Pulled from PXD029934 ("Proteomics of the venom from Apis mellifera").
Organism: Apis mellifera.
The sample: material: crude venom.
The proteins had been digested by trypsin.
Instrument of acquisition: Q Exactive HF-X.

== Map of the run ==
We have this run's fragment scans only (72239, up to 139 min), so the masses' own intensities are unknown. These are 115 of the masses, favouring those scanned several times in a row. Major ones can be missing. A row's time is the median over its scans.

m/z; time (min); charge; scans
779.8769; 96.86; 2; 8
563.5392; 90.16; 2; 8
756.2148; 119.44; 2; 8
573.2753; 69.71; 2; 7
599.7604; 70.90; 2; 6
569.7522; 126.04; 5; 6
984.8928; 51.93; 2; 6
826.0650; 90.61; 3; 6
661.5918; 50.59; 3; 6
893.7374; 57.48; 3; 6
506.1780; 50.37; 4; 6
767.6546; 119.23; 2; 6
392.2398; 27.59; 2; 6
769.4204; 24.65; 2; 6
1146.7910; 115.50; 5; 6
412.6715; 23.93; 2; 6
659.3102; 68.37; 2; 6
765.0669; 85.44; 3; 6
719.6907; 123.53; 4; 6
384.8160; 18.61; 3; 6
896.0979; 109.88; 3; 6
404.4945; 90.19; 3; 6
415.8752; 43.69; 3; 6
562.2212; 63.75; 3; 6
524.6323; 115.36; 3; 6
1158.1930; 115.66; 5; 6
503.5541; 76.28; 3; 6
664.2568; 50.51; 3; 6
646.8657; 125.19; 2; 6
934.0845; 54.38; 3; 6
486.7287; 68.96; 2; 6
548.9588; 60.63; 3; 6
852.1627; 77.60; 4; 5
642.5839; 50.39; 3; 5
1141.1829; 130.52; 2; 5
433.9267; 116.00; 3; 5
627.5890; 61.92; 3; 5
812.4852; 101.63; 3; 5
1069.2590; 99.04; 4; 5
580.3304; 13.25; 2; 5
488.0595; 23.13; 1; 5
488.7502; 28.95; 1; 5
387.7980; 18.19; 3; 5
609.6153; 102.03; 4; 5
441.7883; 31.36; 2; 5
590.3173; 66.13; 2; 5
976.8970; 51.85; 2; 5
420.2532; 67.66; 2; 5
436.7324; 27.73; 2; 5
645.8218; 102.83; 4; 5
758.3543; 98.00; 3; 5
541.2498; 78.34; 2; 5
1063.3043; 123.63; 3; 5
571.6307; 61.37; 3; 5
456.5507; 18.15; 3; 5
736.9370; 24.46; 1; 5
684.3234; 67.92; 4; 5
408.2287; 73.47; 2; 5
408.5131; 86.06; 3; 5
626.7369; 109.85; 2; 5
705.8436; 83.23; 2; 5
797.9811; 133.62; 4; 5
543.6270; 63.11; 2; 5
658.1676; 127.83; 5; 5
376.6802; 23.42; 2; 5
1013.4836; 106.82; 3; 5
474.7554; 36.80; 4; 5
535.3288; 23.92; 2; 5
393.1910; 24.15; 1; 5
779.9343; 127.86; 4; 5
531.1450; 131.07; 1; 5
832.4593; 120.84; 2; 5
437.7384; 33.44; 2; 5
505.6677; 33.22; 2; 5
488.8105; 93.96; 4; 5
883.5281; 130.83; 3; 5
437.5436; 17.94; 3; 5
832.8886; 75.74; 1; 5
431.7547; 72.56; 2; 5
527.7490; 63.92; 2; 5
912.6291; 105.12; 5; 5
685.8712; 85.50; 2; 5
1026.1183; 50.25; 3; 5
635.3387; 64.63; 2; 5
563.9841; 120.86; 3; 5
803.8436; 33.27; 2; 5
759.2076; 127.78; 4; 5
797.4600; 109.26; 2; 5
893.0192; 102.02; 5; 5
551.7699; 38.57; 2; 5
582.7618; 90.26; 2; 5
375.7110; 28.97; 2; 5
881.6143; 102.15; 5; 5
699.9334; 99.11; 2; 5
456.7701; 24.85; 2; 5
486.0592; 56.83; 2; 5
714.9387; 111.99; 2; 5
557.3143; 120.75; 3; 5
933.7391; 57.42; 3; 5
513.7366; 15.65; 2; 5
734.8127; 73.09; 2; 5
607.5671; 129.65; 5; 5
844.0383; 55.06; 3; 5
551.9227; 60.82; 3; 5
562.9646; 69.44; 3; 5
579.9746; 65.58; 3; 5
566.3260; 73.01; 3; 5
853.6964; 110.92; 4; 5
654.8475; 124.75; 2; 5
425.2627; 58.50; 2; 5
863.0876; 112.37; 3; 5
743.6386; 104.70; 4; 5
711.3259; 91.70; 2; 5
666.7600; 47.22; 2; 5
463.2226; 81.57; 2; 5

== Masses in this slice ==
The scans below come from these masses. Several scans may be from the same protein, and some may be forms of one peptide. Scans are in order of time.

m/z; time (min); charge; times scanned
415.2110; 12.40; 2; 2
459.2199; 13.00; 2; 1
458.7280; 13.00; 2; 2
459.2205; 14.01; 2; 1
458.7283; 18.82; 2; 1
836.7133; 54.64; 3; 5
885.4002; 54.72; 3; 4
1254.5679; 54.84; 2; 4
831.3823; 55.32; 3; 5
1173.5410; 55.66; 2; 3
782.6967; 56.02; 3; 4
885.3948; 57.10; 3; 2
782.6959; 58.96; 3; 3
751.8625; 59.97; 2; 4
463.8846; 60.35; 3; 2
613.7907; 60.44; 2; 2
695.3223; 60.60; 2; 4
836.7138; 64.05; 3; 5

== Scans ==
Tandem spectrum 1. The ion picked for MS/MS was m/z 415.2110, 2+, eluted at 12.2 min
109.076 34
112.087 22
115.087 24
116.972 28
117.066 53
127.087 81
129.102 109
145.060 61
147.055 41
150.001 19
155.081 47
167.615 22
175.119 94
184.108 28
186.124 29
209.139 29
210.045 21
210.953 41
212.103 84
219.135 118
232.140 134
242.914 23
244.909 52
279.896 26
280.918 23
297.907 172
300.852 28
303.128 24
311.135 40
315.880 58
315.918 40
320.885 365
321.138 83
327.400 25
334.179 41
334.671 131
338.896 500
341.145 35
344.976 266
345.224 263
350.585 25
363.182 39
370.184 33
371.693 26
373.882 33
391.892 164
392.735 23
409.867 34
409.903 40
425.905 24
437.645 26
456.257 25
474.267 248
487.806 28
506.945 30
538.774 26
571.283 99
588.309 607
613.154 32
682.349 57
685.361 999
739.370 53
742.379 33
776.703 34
Labelled peaks: imm(R-NH3) at 112.087, a2 at 117.066, internal GP-CO at 127.087, b2 at 145.060, internal GP at 155.081, y1 at 175.119, internal PN-CO at 184.108, internal PN at 212.103, y2 at 232.140, y6-H2O²⁺ at 334.179, y6-NH3²⁺ at 334.671, internal PNE at 341.145, y3 at 345.224, y7-NH3²⁺ at 363.182, y7²⁺ at 371.693, y4-H2O at 456.257, y4 at 474.267, y5-NH3 at 571.283, y5 at 588.309, y6 at 685.361, y7 at 742.379
ID: SGPNELGR
Posterior probability: 99%
Source protein: Phospholipase A2 (P00630)

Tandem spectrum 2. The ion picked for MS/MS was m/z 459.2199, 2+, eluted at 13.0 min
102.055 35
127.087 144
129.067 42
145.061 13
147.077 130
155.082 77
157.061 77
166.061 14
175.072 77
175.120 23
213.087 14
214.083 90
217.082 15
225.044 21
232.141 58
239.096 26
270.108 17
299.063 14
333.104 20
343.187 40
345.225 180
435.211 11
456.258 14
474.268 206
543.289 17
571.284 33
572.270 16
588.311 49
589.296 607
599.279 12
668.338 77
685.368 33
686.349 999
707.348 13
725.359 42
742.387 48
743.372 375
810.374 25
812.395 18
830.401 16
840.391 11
Against scan 1, the neutral mass is about 88.02 Da heavier. Shared peaks include that scan's y1, y2, y3 and y4. Moved by the same mass: that scan's y7 to 830.401 (y8 here).
Labelled peaks: imm(E) at 102.055, internal GP-CO at 127.087, internal SG at 145.061, a2 at 147.077, internal GP at 155.082, b2-H2O at 157.061, b2 at 175.072, y1 at 175.120, internal PN(deam) at 213.087, b3-H2O at 214.083, y2 at 232.141, internal GPN(deam) at 270.108, y3 at 345.225, y4-H2O at 456.258, y4 at 474.268, y5-H2O at 571.284, y5-NH3 at 572.270, y5 at 589.296, y6-H2O at 668.338, y6 at 686.349, y7-H2O at 725.359, y7 at 743.372, y8-H2O at 812.395, y8 at 830.401
ID: SSGPN(deam)ELGR
Posterior probability: 98%
Source protein: Phospholipase A2 (P00630)

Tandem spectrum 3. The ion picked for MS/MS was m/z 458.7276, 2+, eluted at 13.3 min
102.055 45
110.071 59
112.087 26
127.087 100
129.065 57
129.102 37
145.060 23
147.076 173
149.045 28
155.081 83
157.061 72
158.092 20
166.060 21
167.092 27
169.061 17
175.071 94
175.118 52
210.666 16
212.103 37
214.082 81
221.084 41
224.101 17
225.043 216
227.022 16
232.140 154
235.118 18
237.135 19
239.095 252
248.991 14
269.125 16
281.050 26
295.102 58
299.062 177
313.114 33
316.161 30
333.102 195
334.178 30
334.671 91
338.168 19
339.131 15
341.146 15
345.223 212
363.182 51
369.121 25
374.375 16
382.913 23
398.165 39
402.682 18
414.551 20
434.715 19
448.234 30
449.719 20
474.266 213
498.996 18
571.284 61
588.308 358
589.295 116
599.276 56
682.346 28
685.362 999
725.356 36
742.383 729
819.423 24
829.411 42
Relative to scan 2, the neutral mass is about 0.98 Da lighter. The peaks in common include that scan's b2, y1, y2, y3 and y4. Shifted by that mass: that scan's y5 to 588.308, y6 to 685.362, y7 to 742.383, y8 to 829.411.
Labelled peaks: imm(E) at 102.055, imm(R-NH3) at 112.087, internal GP-CO at 127.087, internal SG at 145.060, a2 at 147.076, internal GP at 155.081, b2-H2O at 157.061, y1-NH3 at 158.092, b2 at 175.071, y1 at 175.118, internal PN at 212.103, b3-H2O at 214.082, y2 at 232.140, internal GPN at 269.125, y6-H2O²⁺ at 334.178, y6-NH3²⁺ at 334.671, internal PNE at 341.146, y3 at 345.223, y7-NH3²⁺ at 363.182, internal GPNE at 398.165, p-H2O²⁺ at 449.719, y4 at 474.266, y5-NH3 at 571.284, y5 at 588.308, y6 at 685.362, y7-NH3 at 725.356, y7 at 742.383, y8 at 829.411
ID: SSGPNELGR
Posterior probability: 99%
Source protein: Phospholipase A2 (P00630)

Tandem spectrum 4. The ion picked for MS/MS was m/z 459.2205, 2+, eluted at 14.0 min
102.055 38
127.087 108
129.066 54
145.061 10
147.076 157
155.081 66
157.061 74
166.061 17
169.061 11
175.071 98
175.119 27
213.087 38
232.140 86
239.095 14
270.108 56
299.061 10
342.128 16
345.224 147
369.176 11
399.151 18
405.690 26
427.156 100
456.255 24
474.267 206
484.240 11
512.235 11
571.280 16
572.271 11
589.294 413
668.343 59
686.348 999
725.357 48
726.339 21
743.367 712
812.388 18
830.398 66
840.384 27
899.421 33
The same precursor as scan 2. The peaks in common include scan 2's y1, y2, y3, y4, y5, y6, y7 and y8.
Labelled peaks: imm(E) at 102.055, internal GP-CO at 127.087, internal SG at 145.061, a2 at 147.076, internal GP at 155.081, b2-H2O at 157.061, b2 at 175.071, y1 at 175.119, internal PN(deam) at 213.087, y2 at 232.140, internal GPN(deam) at 270.108, internal PN(deam)E at 342.128, y3 at 345.224, internal GPN(deam)E at 399.151, y4-H2O at 456.255, y4 at 474.267, internal PN(deam)ELG at 512.235, y5-H2O at 571.280, y5-NH3 at 572.271, y5 at 589.294, y6-H2O at 668.343, y6 at 686.348, y7-H2O at 725.357, y7-NH3 at 726.339, y7 at 743.367, y8-H2O at 812.388, y8 at 830.398
ID: SSGPN(deam)ELGR
Posterior probability: 99%
Source protein: Phospholipase A2 (P00630)

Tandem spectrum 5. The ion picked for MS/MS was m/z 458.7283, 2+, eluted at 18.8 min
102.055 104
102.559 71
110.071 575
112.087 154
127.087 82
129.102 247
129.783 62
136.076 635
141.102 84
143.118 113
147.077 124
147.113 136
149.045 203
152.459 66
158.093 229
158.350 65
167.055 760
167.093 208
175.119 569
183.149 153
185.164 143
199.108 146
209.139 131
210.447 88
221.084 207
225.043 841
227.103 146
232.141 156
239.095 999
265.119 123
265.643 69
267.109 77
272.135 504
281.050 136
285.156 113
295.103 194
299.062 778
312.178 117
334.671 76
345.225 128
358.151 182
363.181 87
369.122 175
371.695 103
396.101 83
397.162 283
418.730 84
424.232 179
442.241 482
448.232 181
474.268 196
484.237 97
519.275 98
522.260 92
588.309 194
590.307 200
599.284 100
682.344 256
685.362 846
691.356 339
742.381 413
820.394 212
Same precursor as scan 3, but 5 min later. The peaks in common include that scan's y1, y2, y3, y4, y5, y6 and y7.
Labelled peaks: imm(E) at 102.055, imm(R-NH3) at 112.087, a2 at 147.077, y1-NH3 at 158.093, y1 at 175.119, y2 at 232.141, y6-NH3²⁺ at 334.671, y3 at 345.225, y7-NH3²⁺ at 363.181, y7²⁺ at 371.695, y4 at 474.268, y5 at 588.309, y6 at 685.362, y7 at 742.381
ID: SSGPNELGR
Posterior probability: 99%
Source protein: Phospholipase A2 (P00630)

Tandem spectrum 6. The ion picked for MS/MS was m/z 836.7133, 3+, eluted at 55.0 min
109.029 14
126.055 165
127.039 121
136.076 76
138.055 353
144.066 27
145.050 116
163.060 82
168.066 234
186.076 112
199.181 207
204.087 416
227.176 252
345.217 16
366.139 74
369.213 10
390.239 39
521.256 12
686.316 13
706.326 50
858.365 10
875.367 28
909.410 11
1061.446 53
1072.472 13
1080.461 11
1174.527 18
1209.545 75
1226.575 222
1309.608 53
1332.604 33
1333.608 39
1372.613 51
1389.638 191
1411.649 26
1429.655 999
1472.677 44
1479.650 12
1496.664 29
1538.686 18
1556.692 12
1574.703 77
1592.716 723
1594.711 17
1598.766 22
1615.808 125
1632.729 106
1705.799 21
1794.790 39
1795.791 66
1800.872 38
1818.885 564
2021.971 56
Labelled peaks: imm(Y) at 136.076, HexNAc fragment oxonium at 138.055, HexNAc fragment oxonium at 144.066, HexNAc-2H2O oxonium at 168.066, HexNAc-H2O oxonium at 186.076, a2 at 199.181, HexNAc oxonium at 204.087, b2 at 227.176, HexHexNAc oxonium at 366.139, internal PGTL at 369.213, b3 at 390.239, y12-H2O²⁺ at 686.316, y7 at 858.365, y11-NH3 at 1209.545, y11 at 1226.575, y12-NH3 at 1372.613, y12 at 1389.638, Y0 at 1615.808, Y1 at 1818.885, Y2 at 2021.971
ID: IIYPGTLWC(cam)GHGN(HexNAc2Hex3)K
Posterior probability: 90%
Source protein: Phospholipase A2 (P00630)

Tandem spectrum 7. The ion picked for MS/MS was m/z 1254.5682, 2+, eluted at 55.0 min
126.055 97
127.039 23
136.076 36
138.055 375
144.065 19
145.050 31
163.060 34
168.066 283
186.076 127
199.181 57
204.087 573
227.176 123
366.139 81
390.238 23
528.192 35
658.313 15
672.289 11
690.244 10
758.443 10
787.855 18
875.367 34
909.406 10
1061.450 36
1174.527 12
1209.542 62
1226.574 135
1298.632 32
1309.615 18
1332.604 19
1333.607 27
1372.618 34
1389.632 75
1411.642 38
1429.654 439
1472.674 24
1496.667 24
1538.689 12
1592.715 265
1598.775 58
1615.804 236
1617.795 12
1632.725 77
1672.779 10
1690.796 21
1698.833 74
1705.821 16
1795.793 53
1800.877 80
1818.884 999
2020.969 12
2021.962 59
Labelled peaks: imm(Y) at 136.076, HexNAc fragment oxonium at 138.055, HexNAc fragment oxonium at 144.065, HexNAc-2H2O oxonium at 168.066, HexNAc-H2O oxonium at 186.076, a2 at 199.181, HexNAc oxonium at 204.087, b2 at 227.176, HexHexNAc oxonium at 366.139, b3 at 390.238, Hex2HexNAc oxonium at 528.192, y6 at 672.289, b7 at 758.443, y11-NH3 at 1209.542, y11 at 1226.574, b11 at 1298.632, y12-NH3 at 1372.618, y12 at 1389.632, Y0 at 1615.804, Y1 at 1818.884, Y2 at 2021.962
ID: IIYPGTLWC(cam)GHGN(HexNAc2Hex3)K
Posterior probability: 90%
Source protein: Phospholipase A2 (P00630)

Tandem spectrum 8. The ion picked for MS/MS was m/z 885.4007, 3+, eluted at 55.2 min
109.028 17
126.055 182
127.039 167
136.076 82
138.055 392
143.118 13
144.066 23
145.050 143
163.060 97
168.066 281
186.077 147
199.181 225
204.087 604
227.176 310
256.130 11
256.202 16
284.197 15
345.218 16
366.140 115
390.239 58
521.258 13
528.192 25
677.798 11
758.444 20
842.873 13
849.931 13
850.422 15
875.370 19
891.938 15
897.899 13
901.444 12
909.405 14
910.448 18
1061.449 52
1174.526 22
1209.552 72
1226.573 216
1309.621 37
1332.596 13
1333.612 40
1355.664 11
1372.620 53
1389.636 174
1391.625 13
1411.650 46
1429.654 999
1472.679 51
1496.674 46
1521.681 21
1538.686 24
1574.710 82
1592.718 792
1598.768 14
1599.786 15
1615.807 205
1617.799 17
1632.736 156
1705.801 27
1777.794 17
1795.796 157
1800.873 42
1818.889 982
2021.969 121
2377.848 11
Labelled peaks: imm(Y) at 136.076, HexNAc fragment oxonium at 138.055, HexNAc fragment oxonium at 144.066, HexNAc-2H2O oxonium at 168.066, HexNAc-H2O oxonium at 186.077, a2 at 199.181, HexNAc oxonium at 204.087, b2 at 227.176, internal PGT at 256.130, HexHexNAc oxonium at 366.140, b3 at 390.239, Hex2HexNAc oxonium at 528.192, b7 at 758.444, y11-NH3 at 1209.552, y11 at 1226.573, b12 at 1355.664, y12-NH3 at 1372.620, y12 at 1389.636, Y0 at 1615.807, Y1 at 1818.889, Y2 at 2021.969
ID: IIYPGTLWC(cam)GHGNK, glycosylated (about 1038 Da of glycan, composition uncertain)
Posterior probability: 90%
Source protein: Phospholipase A2 (P00630)

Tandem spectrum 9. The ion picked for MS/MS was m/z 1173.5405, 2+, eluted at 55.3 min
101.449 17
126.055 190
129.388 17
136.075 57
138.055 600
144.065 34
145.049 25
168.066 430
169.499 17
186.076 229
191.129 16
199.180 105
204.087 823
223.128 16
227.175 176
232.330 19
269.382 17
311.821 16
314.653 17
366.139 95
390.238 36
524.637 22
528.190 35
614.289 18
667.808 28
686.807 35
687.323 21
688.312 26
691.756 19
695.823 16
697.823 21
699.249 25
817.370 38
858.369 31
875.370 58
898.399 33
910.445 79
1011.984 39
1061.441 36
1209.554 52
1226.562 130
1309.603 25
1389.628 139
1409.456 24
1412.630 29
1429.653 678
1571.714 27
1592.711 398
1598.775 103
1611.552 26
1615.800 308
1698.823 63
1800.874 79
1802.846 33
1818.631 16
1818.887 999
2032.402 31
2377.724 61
Labelled peaks: imm(Y) at 136.075, HexNAc fragment oxonium at 138.055, HexNAc fragment oxonium at 144.065, HexNAc-2H2O oxonium at 168.066, HexNAc-H2O oxonium at 186.076, a2 at 199.180, HexNAc oxonium at 204.087, b2 at 227.175, HexHexNAc oxonium at 366.139, b3 at 390.238, Hex2HexNAc oxonium at 528.190, y12-NH3²⁺ at 686.807, y7 at 858.369, y11-NH3 at 1209.554, y11 at 1226.562, y12 at 1389.628, Y0 at 1615.800, Y1 at 1818.887
ID: IIYPGTLWC(cam)GHGN(HexNAc2Hex2)K
Posterior probability: 90%
Source protein: Phospholipase A2 (P00630)

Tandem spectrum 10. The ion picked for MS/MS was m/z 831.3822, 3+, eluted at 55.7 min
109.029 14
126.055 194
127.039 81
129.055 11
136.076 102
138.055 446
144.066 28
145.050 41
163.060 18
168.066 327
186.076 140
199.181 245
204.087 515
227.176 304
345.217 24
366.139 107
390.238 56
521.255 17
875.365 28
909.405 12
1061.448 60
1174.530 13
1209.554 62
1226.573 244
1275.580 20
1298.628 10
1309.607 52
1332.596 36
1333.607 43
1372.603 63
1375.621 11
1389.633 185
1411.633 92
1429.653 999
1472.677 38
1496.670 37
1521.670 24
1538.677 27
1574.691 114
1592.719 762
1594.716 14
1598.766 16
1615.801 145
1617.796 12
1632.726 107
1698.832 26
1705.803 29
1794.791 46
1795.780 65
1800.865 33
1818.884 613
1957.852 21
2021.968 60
Labelled peaks: imm(Y) at 136.076, HexNAc fragment oxonium at 138.055, HexNAc fragment oxonium at 144.066, HexNAc-2H2O oxonium at 168.066, HexNAc-H2O oxonium at 186.076, a2 at 199.181, HexNAc oxonium at 204.087, b2 at 227.176, HexHexNAc oxonium at 366.139, b3 at 390.238, y11-NH3 at 1209.554, y11 at 1226.573, b11 at 1298.628, y12-NH3 at 1372.603, y12 at 1389.633, Y0 at 1615.801, Y1 at 1818.884, Y2 at 2021.968
ID: IIYPGTLWC(cam)GHGNK, glycosylated (about 876 Da of glycan, composition uncertain)
Posterior probability: 90%
Source protein: Phospholipase A2 (P00630)

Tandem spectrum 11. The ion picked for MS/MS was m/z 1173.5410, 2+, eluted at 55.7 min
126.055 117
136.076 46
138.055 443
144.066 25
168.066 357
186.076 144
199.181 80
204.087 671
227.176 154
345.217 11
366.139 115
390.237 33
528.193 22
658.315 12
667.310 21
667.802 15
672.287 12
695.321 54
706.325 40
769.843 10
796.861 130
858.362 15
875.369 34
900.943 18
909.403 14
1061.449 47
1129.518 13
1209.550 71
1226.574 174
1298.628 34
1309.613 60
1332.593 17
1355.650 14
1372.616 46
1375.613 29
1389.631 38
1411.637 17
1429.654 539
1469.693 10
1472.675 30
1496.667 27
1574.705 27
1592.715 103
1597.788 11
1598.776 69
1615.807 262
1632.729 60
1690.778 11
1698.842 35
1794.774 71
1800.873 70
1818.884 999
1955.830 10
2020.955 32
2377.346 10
Labelled peaks: imm(Y) at 136.076, HexNAc fragment oxonium at 138.055, HexNAc fragment oxonium at 144.066, HexNAc-2H2O oxonium at 168.066, HexNAc-H2O oxonium at 186.076, a2 at 199.181, HexNAc oxonium at 204.087, b2 at 227.176, HexHexNAc oxonium at 366.139, b3 at 390.237, Hex2HexNAc oxonium at 528.193, y6 at 672.287, y12²⁺ at 695.321, y7 at 858.362, y10 at 1129.518, y11-NH3 at 1209.550, y11 at 1226.574, b11 at 1298.628, b12 at 1355.650, y12-NH3 at 1372.616, y12 at 1389.631, b13 at 1469.693, Y0 at 1615.807, Y1 at 1818.884
ID: IIYPGTLWC(cam)GHGN(HexNAc2Hex2)K
Posterior probability: 90%
Source protein: Phospholipase A2 (P00630)

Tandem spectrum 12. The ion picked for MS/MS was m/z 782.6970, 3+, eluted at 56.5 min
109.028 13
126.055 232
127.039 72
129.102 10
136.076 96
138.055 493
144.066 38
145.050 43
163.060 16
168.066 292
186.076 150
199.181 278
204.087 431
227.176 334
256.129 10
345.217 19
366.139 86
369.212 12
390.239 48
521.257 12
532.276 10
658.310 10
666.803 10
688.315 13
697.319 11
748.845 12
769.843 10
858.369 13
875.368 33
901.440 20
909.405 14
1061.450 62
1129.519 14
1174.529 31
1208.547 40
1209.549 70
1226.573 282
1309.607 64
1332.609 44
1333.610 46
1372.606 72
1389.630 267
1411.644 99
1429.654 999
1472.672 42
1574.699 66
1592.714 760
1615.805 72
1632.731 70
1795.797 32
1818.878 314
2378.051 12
Labelled peaks: y1-H2O at 129.102, imm(Y) at 136.076, HexNAc fragment oxonium at 138.055, HexNAc fragment oxonium at 144.066, HexNAc-2H2O oxonium at 168.066, HexNAc-H2O oxonium at 186.076, a2 at 199.181, HexNAc oxonium at 204.087, b2 at 227.176, internal PGT at 256.129, HexHexNAc oxonium at 366.139, internal PGTL at 369.212, b3 at 390.239, y7 at 858.369, y10 at 1129.519, y11-NH3 at 1209.549, y11 at 1226.573, y12-NH3 at 1372.606, y12 at 1389.630, Y0 at 1615.805, Y1 at 1818.878
ID: IIYPGTLWC(cam)GHGN(HexNAc2Hex2)K
Posterior probability: 90%
Source protein: Phospholipase A2 (P00630)

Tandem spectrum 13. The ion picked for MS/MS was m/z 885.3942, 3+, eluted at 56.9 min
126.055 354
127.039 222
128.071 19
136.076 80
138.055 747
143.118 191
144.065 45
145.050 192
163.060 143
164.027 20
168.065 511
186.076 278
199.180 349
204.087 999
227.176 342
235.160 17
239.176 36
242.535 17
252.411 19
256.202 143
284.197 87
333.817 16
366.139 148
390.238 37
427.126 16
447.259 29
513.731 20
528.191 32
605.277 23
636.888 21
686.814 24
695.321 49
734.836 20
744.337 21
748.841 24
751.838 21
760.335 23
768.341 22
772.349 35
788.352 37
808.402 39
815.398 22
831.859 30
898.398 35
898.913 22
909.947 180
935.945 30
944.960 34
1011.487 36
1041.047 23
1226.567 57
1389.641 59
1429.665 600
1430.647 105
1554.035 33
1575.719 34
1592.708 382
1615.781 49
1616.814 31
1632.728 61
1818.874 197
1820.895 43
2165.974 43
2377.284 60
Labelled peaks: nothing assigned
ID: no reliable match

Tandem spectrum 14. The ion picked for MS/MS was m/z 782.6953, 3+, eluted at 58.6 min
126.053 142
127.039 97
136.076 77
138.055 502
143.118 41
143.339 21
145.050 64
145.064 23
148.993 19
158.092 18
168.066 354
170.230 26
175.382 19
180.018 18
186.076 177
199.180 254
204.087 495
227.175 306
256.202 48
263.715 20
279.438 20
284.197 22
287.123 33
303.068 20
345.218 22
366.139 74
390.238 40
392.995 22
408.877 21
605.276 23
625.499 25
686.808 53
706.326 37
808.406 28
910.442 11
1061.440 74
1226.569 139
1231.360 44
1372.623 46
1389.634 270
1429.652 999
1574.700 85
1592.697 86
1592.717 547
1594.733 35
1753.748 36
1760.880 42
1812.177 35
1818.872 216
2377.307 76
Labelled peaks: nothing assigned
ID: none found

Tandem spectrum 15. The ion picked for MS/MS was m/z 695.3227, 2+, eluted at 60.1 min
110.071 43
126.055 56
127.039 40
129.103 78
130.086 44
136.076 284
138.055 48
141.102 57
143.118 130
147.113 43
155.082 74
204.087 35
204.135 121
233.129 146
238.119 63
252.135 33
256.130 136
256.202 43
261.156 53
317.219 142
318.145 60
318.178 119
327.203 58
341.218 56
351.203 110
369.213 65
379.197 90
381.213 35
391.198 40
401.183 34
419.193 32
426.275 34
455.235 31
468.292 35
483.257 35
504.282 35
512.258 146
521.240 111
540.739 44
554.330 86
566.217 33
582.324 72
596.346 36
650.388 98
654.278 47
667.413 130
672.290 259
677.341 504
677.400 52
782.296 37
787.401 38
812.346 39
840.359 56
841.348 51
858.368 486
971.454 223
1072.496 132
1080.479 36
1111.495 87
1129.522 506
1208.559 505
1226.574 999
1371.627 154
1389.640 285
Labelled peaks: imm(H) at 110.071, y1-H2O at 129.103, y1-NH3 at 130.086, imm(Y) at 136.076, y1 at 147.113, internal PG at 155.082, a2 at 233.129, internal PGT-H2O at 238.119, internal PGT at 256.130, y2 at 261.156, b3 at 318.145, y3 at 318.178, internal PGTL at 369.213, a4 at 391.198, b4-H2O at 401.183, b4 at 419.193, y4 at 455.235, y5 at 512.258, y6 at 672.290, y7-NH3 at 841.348, y7 at 858.368, y8 at 971.454, y9 at 1072.496, y10 at 1129.522, y11-H2O at 1208.559, y11 at 1226.574, p at 1389.640
ID: YPGTLWC(cam)GHGNK
Posterior probability: 99%
Source protein: Phospholipase A2 (P00630)

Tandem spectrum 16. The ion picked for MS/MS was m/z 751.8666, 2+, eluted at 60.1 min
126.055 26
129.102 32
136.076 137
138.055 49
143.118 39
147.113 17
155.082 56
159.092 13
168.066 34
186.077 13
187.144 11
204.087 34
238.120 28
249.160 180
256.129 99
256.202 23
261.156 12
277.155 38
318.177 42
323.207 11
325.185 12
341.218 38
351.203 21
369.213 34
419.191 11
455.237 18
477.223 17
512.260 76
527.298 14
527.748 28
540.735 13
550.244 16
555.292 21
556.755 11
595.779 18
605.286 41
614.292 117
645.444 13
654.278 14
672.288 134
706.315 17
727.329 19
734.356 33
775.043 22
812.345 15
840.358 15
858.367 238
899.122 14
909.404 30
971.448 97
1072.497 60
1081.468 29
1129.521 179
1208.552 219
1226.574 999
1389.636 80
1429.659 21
Compared with scan 15, this peptide measures about 113.09 Da heavier. The peaks in common include that scan's y4, y5, y6, y7, y8, y9, y10 and y11.
Labelled peaks: y1-H2O at 129.102, imm(Y) at 136.076, y1 at 147.113, internal PG at 155.082, imm(W) at 159.092, internal PGT-H2O at 238.120, a2 at 249.160, internal PGT at 256.129, y2 at 261.156, b2 at 277.155, y3 at 318.177, internal PGTL at 369.213, internal YPGT at 419.191, y4 at 455.237, y5 at 512.260, y9-H2O²⁺ at 527.748, internal PGTLW at 555.292, y10-NH3²⁺ at 556.755, y6 at 672.288, y7 at 858.367, y8 at 971.448, y9 at 1072.497, y10 at 1129.521, y11 at 1226.574, y12 at 1389.636
ID: IYPGTLWC(cam)GHGNK
Posterior probability: 99%
Source protein: Phospholipase A2 (P00630)

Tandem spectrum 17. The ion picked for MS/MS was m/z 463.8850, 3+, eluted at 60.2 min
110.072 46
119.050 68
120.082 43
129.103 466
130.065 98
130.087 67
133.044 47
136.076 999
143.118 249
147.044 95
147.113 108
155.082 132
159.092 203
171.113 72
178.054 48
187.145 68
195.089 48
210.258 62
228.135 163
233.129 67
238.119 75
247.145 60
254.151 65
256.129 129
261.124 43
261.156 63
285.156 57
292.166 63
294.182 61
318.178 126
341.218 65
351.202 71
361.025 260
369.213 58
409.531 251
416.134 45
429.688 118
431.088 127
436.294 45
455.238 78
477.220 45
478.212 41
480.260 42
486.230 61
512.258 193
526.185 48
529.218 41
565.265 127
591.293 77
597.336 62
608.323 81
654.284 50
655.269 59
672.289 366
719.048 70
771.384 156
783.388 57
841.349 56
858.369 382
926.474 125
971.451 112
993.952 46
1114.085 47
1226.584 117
Same neutral mass as scan 15, at another charge and at about the same time. Recurring here: that scan's y2, y3, y4, y5, y6, y7, y8 and y11.
Labelled peaks: imm(H) at 110.072, y1-H2O at 129.103, y1-NH3 at 130.087, imm(C(cam)) at 133.044, imm(Y) at 136.076, y1 at 147.113, internal PG at 155.082, imm(W) at 159.092, internal GH at 195.089, a2 at 233.129, internal PGT-H2O at 238.119, internal PGT at 256.129, b2 at 261.124, y2 at 261.156, y3 at 318.178, internal PGTL at 369.213, y11³⁺ at 409.531, y7²⁺ at 429.688, y4 at 455.238, y8²⁺ at 486.230, y5 at 512.258, y10²⁺ at 565.265, y6-NH3 at 655.269, y6 at 672.289, y7-NH3 at 841.349, y7 at 858.369, y8 at 971.451, y11 at 1226.584
ID: YPGTLWC(cam)GHGNK
Posterior probability: 99%
Source protein: Phospholipase A2 (P00630)

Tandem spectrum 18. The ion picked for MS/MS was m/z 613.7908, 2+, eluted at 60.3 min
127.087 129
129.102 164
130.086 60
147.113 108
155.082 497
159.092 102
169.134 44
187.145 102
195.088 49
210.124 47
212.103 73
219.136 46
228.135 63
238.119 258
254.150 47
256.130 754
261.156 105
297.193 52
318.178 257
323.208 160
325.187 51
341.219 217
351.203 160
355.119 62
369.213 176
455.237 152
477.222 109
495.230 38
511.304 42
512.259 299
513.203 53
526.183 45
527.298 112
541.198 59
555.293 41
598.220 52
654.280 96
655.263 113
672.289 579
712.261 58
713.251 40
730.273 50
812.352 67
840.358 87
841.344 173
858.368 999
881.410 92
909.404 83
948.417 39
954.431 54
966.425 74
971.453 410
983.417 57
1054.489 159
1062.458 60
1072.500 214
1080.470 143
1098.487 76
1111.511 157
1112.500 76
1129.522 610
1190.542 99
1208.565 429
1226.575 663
Against scan 15, this peptide measures about 163.06 Da lighter. The peaks in common include that scan's y3, y4, y5, y6, y7, y8, y9 and y10. Moved by the same mass: that scan's b3 to 155.082 (b2 here), b4 to 256.130 (b3 here).
Labelled peaks: a2 at 127.087, y1-H2O at 129.102, y1-NH3 at 130.086, y1 at 147.113, b2 at 155.082, imm(W) at 159.092, internal GH at 195.088, a3 at 228.135, b3-H2O at 238.119, b3 at 256.130, y2 at 261.156, y3 at 318.178, a4 at 341.219, b4-H2O at 351.203, internal C(cam)GH at 355.119, b4 at 369.213, y4 at 455.237, y5-NH3 at 495.230, y5 at 512.259, a5 at 527.298, internal WC(cam)GH at 541.198, b5 at 555.293, y6-NH3 at 655.263, y6 at 672.289, y7-NH3 at 841.344, y7 at 858.368, a8 at 881.410, b8 at 909.404, b9-H2O at 948.417, y8-NH3 at 954.431, b9 at 966.425, y8 at 971.453, y9-H2O at 1054.489, b10-H2O at 1062.458, y9 at 1072.500, b10 at 1080.470, y10-H2O at 1111.511, y10-NH3 at 1112.500, y10 at 1129.522, p at 1226.575
ID: PGTLWC(cam)GHGNK
Posterior probability: 99%
Source protein: Phospholipase A2 (P00630)

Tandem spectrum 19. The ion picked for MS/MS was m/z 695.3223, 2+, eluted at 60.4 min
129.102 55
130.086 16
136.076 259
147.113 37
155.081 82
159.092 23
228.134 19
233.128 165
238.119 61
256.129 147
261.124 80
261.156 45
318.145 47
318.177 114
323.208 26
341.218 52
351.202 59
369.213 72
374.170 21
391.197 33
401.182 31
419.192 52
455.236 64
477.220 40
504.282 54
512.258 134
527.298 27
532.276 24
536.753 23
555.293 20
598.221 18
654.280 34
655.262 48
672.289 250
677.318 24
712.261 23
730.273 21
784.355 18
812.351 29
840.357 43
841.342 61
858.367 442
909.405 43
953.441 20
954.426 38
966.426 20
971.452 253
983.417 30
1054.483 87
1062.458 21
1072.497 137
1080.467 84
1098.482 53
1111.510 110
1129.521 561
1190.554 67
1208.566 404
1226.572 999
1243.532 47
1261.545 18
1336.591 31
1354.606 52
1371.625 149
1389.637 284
Same precursor as scan 15 and at about the same time. The peaks in common include that scan's y4, y5, y6, y7, y8, y9, y10 and y11.
Labelled peaks: y1-H2O at 129.102, y1-NH3 at 130.086, imm(Y) at 136.076, y1 at 147.113, internal PG at 155.081, imm(W) at 159.092, a2 at 233.128, internal PGT-H2O at 238.119, internal PGT at 256.129, b2 at 261.124, y2 at 261.156, b3 at 318.145, y3 at 318.177, internal PGTL at 369.213, a4 at 391.197, b4-H2O at 401.182, b4 at 419.192, y4 at 455.236, a5 at 504.282, y5 at 512.258, b5 at 532.276, y9²⁺ at 536.753, internal PGTLW at 555.293, y6-NH3 at 655.262, y6 at 672.289, y7-NH3 at 841.342, y7 at 858.367, y8-NH3 at 954.426, y8 at 971.452, y9-H2O at 1054.483, y9 at 1072.497, y10-H2O at 1111.510, y10 at 1129.521, y11-H2O at 1208.566, y11 at 1226.572, b11 at 1243.532, p at 1389.637
ID: YPGTLWC(cam)GHGNK
Posterior probability: 99%
Source protein: Phospholipase A2 (P00630)

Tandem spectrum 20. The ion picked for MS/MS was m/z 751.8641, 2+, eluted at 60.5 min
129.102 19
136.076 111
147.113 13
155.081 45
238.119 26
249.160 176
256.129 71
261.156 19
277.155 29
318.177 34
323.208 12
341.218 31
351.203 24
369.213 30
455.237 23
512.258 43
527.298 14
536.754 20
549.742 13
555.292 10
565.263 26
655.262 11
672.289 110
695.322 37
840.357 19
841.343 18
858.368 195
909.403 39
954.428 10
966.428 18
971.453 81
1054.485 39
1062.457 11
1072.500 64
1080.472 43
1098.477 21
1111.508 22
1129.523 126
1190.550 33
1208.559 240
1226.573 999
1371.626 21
Same precursor as scan 16 and at about the same time. Recurring here: that scan's y4, y5, y6, y7, y8, y9, y10 and y11.
Labelled peaks: y1-H2O at 129.102, imm(Y) at 136.076, y1 at 147.113, internal PG at 155.081, internal PGT-H2O at 238.119, a2 at 249.160, internal PGT at 256.129, y2 at 261.156, b2 at 277.155, y3 at 318.177, internal PGTL at 369.213, y4 at 455.237, y5 at 512.258, y9²⁺ at 536.754, internal PGTLW at 555.292, y10²⁺ at 565.263, y6-NH3 at 655.262, y6 at 672.289, y12²⁺ at 695.322, y7-NH3 at 841.343, y7 at 858.368, y8-NH3 at 954.428, y8 at 971.453, y9-H2O at 1054.485, y9 at 1072.500, y10-H2O at 1111.508, y10 at 1129.523, y11-H2O at 1208.559, y11 at 1226.573, y12-H2O at 1371.626
ID: IYPGTLWC(cam)GHGNK
Posterior probability: 99%
Source protein: Phospholipase A2 (P00630)

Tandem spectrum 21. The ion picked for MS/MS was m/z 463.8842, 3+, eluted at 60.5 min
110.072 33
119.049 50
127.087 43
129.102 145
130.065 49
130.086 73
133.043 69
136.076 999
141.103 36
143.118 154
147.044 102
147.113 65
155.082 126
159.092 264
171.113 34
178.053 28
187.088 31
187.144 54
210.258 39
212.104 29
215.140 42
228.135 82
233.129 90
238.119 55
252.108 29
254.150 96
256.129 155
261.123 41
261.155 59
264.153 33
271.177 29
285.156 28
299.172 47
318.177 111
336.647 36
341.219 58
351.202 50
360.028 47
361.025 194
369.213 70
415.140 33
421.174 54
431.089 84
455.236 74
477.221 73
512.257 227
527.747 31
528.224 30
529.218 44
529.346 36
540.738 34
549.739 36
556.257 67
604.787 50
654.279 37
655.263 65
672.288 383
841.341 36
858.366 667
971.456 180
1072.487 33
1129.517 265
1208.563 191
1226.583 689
Same neutral mass as scan 15, in a different charge state and at about the same time. Recurring here: that scan's y3, y4, y5, y6, y7, y8, y10 and y11.
Labelled peaks: imm(H) at 110.072, internal PG-CO at 127.087, y1-H2O at 129.102, y1-NH3 at 130.086, imm(C(cam)) at 133.043, imm(Y) at 136.076, y1 at 147.113, internal PG at 155.082, imm(W) at 159.092, internal TL-CO at 187.144, internal TL at 215.140, a2 at 233.129, internal PGT-H2O at 238.119, internal GHG at 252.108, internal PGT at 256.129, b2 at 261.123, y2 at 261.155, y3 at 318.177, y6²⁺ at 336.647, internal PGTL at 369.213, y7-NH3²⁺ at 421.174, y4 at 455.236, y5 at 512.257, y9-H2O²⁺ at 527.747, y10-H2O²⁺ at 556.257, y11-H2O²⁺ at 604.787, y6-NH3 at 655.263, y6 at 672.288, y7-NH3 at 841.341, y7 at 858.366, y8 at 971.456, y10 at 1129.517, y11-H2O at 1208.563, y11 at 1226.583
ID: YPGTLWC(cam)GHGNK
Posterior probability: 99%
Source protein: Phospholipase A2 (P00630)

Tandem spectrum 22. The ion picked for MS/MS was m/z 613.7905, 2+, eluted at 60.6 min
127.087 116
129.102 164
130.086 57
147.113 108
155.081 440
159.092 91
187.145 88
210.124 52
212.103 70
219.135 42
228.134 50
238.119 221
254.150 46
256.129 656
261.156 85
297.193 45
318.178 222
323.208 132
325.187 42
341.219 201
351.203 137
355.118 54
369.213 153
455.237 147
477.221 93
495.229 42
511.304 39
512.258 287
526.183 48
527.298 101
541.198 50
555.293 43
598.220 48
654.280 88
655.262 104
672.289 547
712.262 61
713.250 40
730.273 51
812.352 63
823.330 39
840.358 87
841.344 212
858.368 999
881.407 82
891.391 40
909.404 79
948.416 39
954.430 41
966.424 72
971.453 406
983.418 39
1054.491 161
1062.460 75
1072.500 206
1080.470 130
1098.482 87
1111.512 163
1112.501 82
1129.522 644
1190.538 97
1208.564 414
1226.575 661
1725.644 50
Same precursor as scan 18 and at about the same time. The peaks in common include scan 18's y3, y4, y5, y6, y7, y8, y9 and y10.
Labelled peaks: a2 at 127.087, y1-H2O at 129.102, y1-NH3 at 130.086, y1 at 147.113, b2 at 155.081, imm(W) at 159.092, a3 at 228.134, b3-H2O at 238.119, b3 at 256.129, y2 at 261.156, y3 at 318.178, a4 at 341.219, b4-H2O at 351.203, internal C(cam)GH at 355.118, b4 at 369.213, y4 at 455.237, y5-NH3 at 495.229, y5 at 512.258, a5 at 527.298, internal WC(cam)GH at 541.198, b5 at 555.293, y6-NH3 at 655.262, y6 at 672.289, y7-NH3 at 841.344, y7 at 858.368, a8 at 881.407, b8-H2O at 891.391, b8 at 909.404, b9-H2O at 948.416, y8-NH3 at 954.430, b9 at 966.424, y8 at 971.453, y9-H2O at 1054.491, b10-H2O at 1062.460, y9 at 1072.500, b10 at 1080.470, y10-H2O at 1111.512, y10-NH3 at 1112.501, y10 at 1129.522, p at 1226.575
ID: PGTLWC(cam)GHGNK
Posterior probability: 99%
Source protein: Phospholipase A2 (P00630)

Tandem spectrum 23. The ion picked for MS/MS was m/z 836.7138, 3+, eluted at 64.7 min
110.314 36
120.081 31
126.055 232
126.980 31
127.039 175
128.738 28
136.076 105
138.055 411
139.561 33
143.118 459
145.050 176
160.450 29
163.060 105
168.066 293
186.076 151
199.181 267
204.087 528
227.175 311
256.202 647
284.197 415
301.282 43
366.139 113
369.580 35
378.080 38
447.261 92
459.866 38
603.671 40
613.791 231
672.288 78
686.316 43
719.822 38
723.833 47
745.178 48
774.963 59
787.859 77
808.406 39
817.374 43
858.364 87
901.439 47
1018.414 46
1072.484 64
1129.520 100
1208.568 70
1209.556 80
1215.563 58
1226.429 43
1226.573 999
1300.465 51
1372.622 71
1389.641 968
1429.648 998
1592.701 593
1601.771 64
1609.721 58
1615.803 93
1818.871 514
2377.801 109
Labelled peaks: imm(Y) at 136.076, HexNAc fragment oxonium at 138.055, HexNAc-2H2O oxonium at 168.066, HexNAc-H2O oxonium at 186.076, a2 at 199.181, HexNAc oxonium at 204.087, b2 at 227.175, HexHexNAc oxonium at 366.139, y11²⁺ at 613.791, y6 at 672.288, y12-H2O²⁺ at 686.316, Y0²⁺ at 808.406, y7 at 858.364, y10 at 1129.520, y11-H2O at 1208.568, y11-NH3 at 1209.556, y11 at 1226.573, y12-NH3 at 1372.622, y12 at 1389.641, Y0 at 1615.803, Y1 at 1818.871
ID: IIYPGTLWC(cam)GHGN(HexNAc2Hex3)K
Posterior probability: 90%
Source protein: Phospholipase A2 (P00630)

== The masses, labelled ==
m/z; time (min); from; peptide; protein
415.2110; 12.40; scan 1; SGPNELGR; Phospholipase A2 (P00630)
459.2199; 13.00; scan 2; SSGPN(deam)ELGR; Phospholipase A2 (P00630)
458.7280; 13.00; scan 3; SSGPNELGR; Phospholipase A2 (P00630)
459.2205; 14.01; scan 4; SSGPN(deam)ELGR; Phospholipase A2 (P00630)
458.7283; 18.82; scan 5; SSGPNELGR; Phospholipase A2 (P00630)
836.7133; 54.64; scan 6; IIYPGTLWC(cam)GHGN(HexNAc2Hex3)K; Phospholipase A2 (P00630)
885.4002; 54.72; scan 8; IIYPGTLWC(cam)GHGNK plus an N-glycan near 1038 Da; its composition is open; Phospholipase A2 (P00630)
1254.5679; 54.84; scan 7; IIYPGTLWC(cam)GHGN(HexNAc2Hex3)K; Phospholipase A2 (P00630)
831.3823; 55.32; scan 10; IIYPGTLWC(cam)GHGNK with an N-glycan of about 876 Da, composition not settled; Phospholipase A2 (P00630)
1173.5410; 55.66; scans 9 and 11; IIYPGTLWC(cam)GHGN(HexNAc2Hex2)K; Phospholipase A2 (P00630)
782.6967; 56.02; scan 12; IIYPGTLWC(cam)GHGN(HexNAc2Hex2)K; Phospholipase A2 (P00630)
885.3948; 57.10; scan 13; unlabelled; -
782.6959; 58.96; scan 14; unlabelled; -
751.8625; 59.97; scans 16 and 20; IYPGTLWC(cam)GHGNK; Phospholipase A2 (P00630)
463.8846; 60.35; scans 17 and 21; YPGTLWC(cam)GHGNK; Phospholipase A2 (P00630)
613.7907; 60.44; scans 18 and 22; PGTLWC(cam)GHGNK; Phospholipase A2 (P00630)
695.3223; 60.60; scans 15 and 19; YPGTLWC(cam)GHGNK; Phospholipase A2 (P00630)
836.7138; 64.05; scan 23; IIYPGTLWC(cam)GHGN(HexNAc2Hex3)K; Phospholipase A2 (P00630)

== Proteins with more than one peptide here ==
- Scans 1, 2, 3, 4, 5, 6, 7, 8, 9, 10, 11, 12, 15, 16, 17, 18, 19, 20, 21, 22 and 23: 6 peptides of Phospholipase A2 (P00630). These scans cover residues 34-56 of its 167 residues.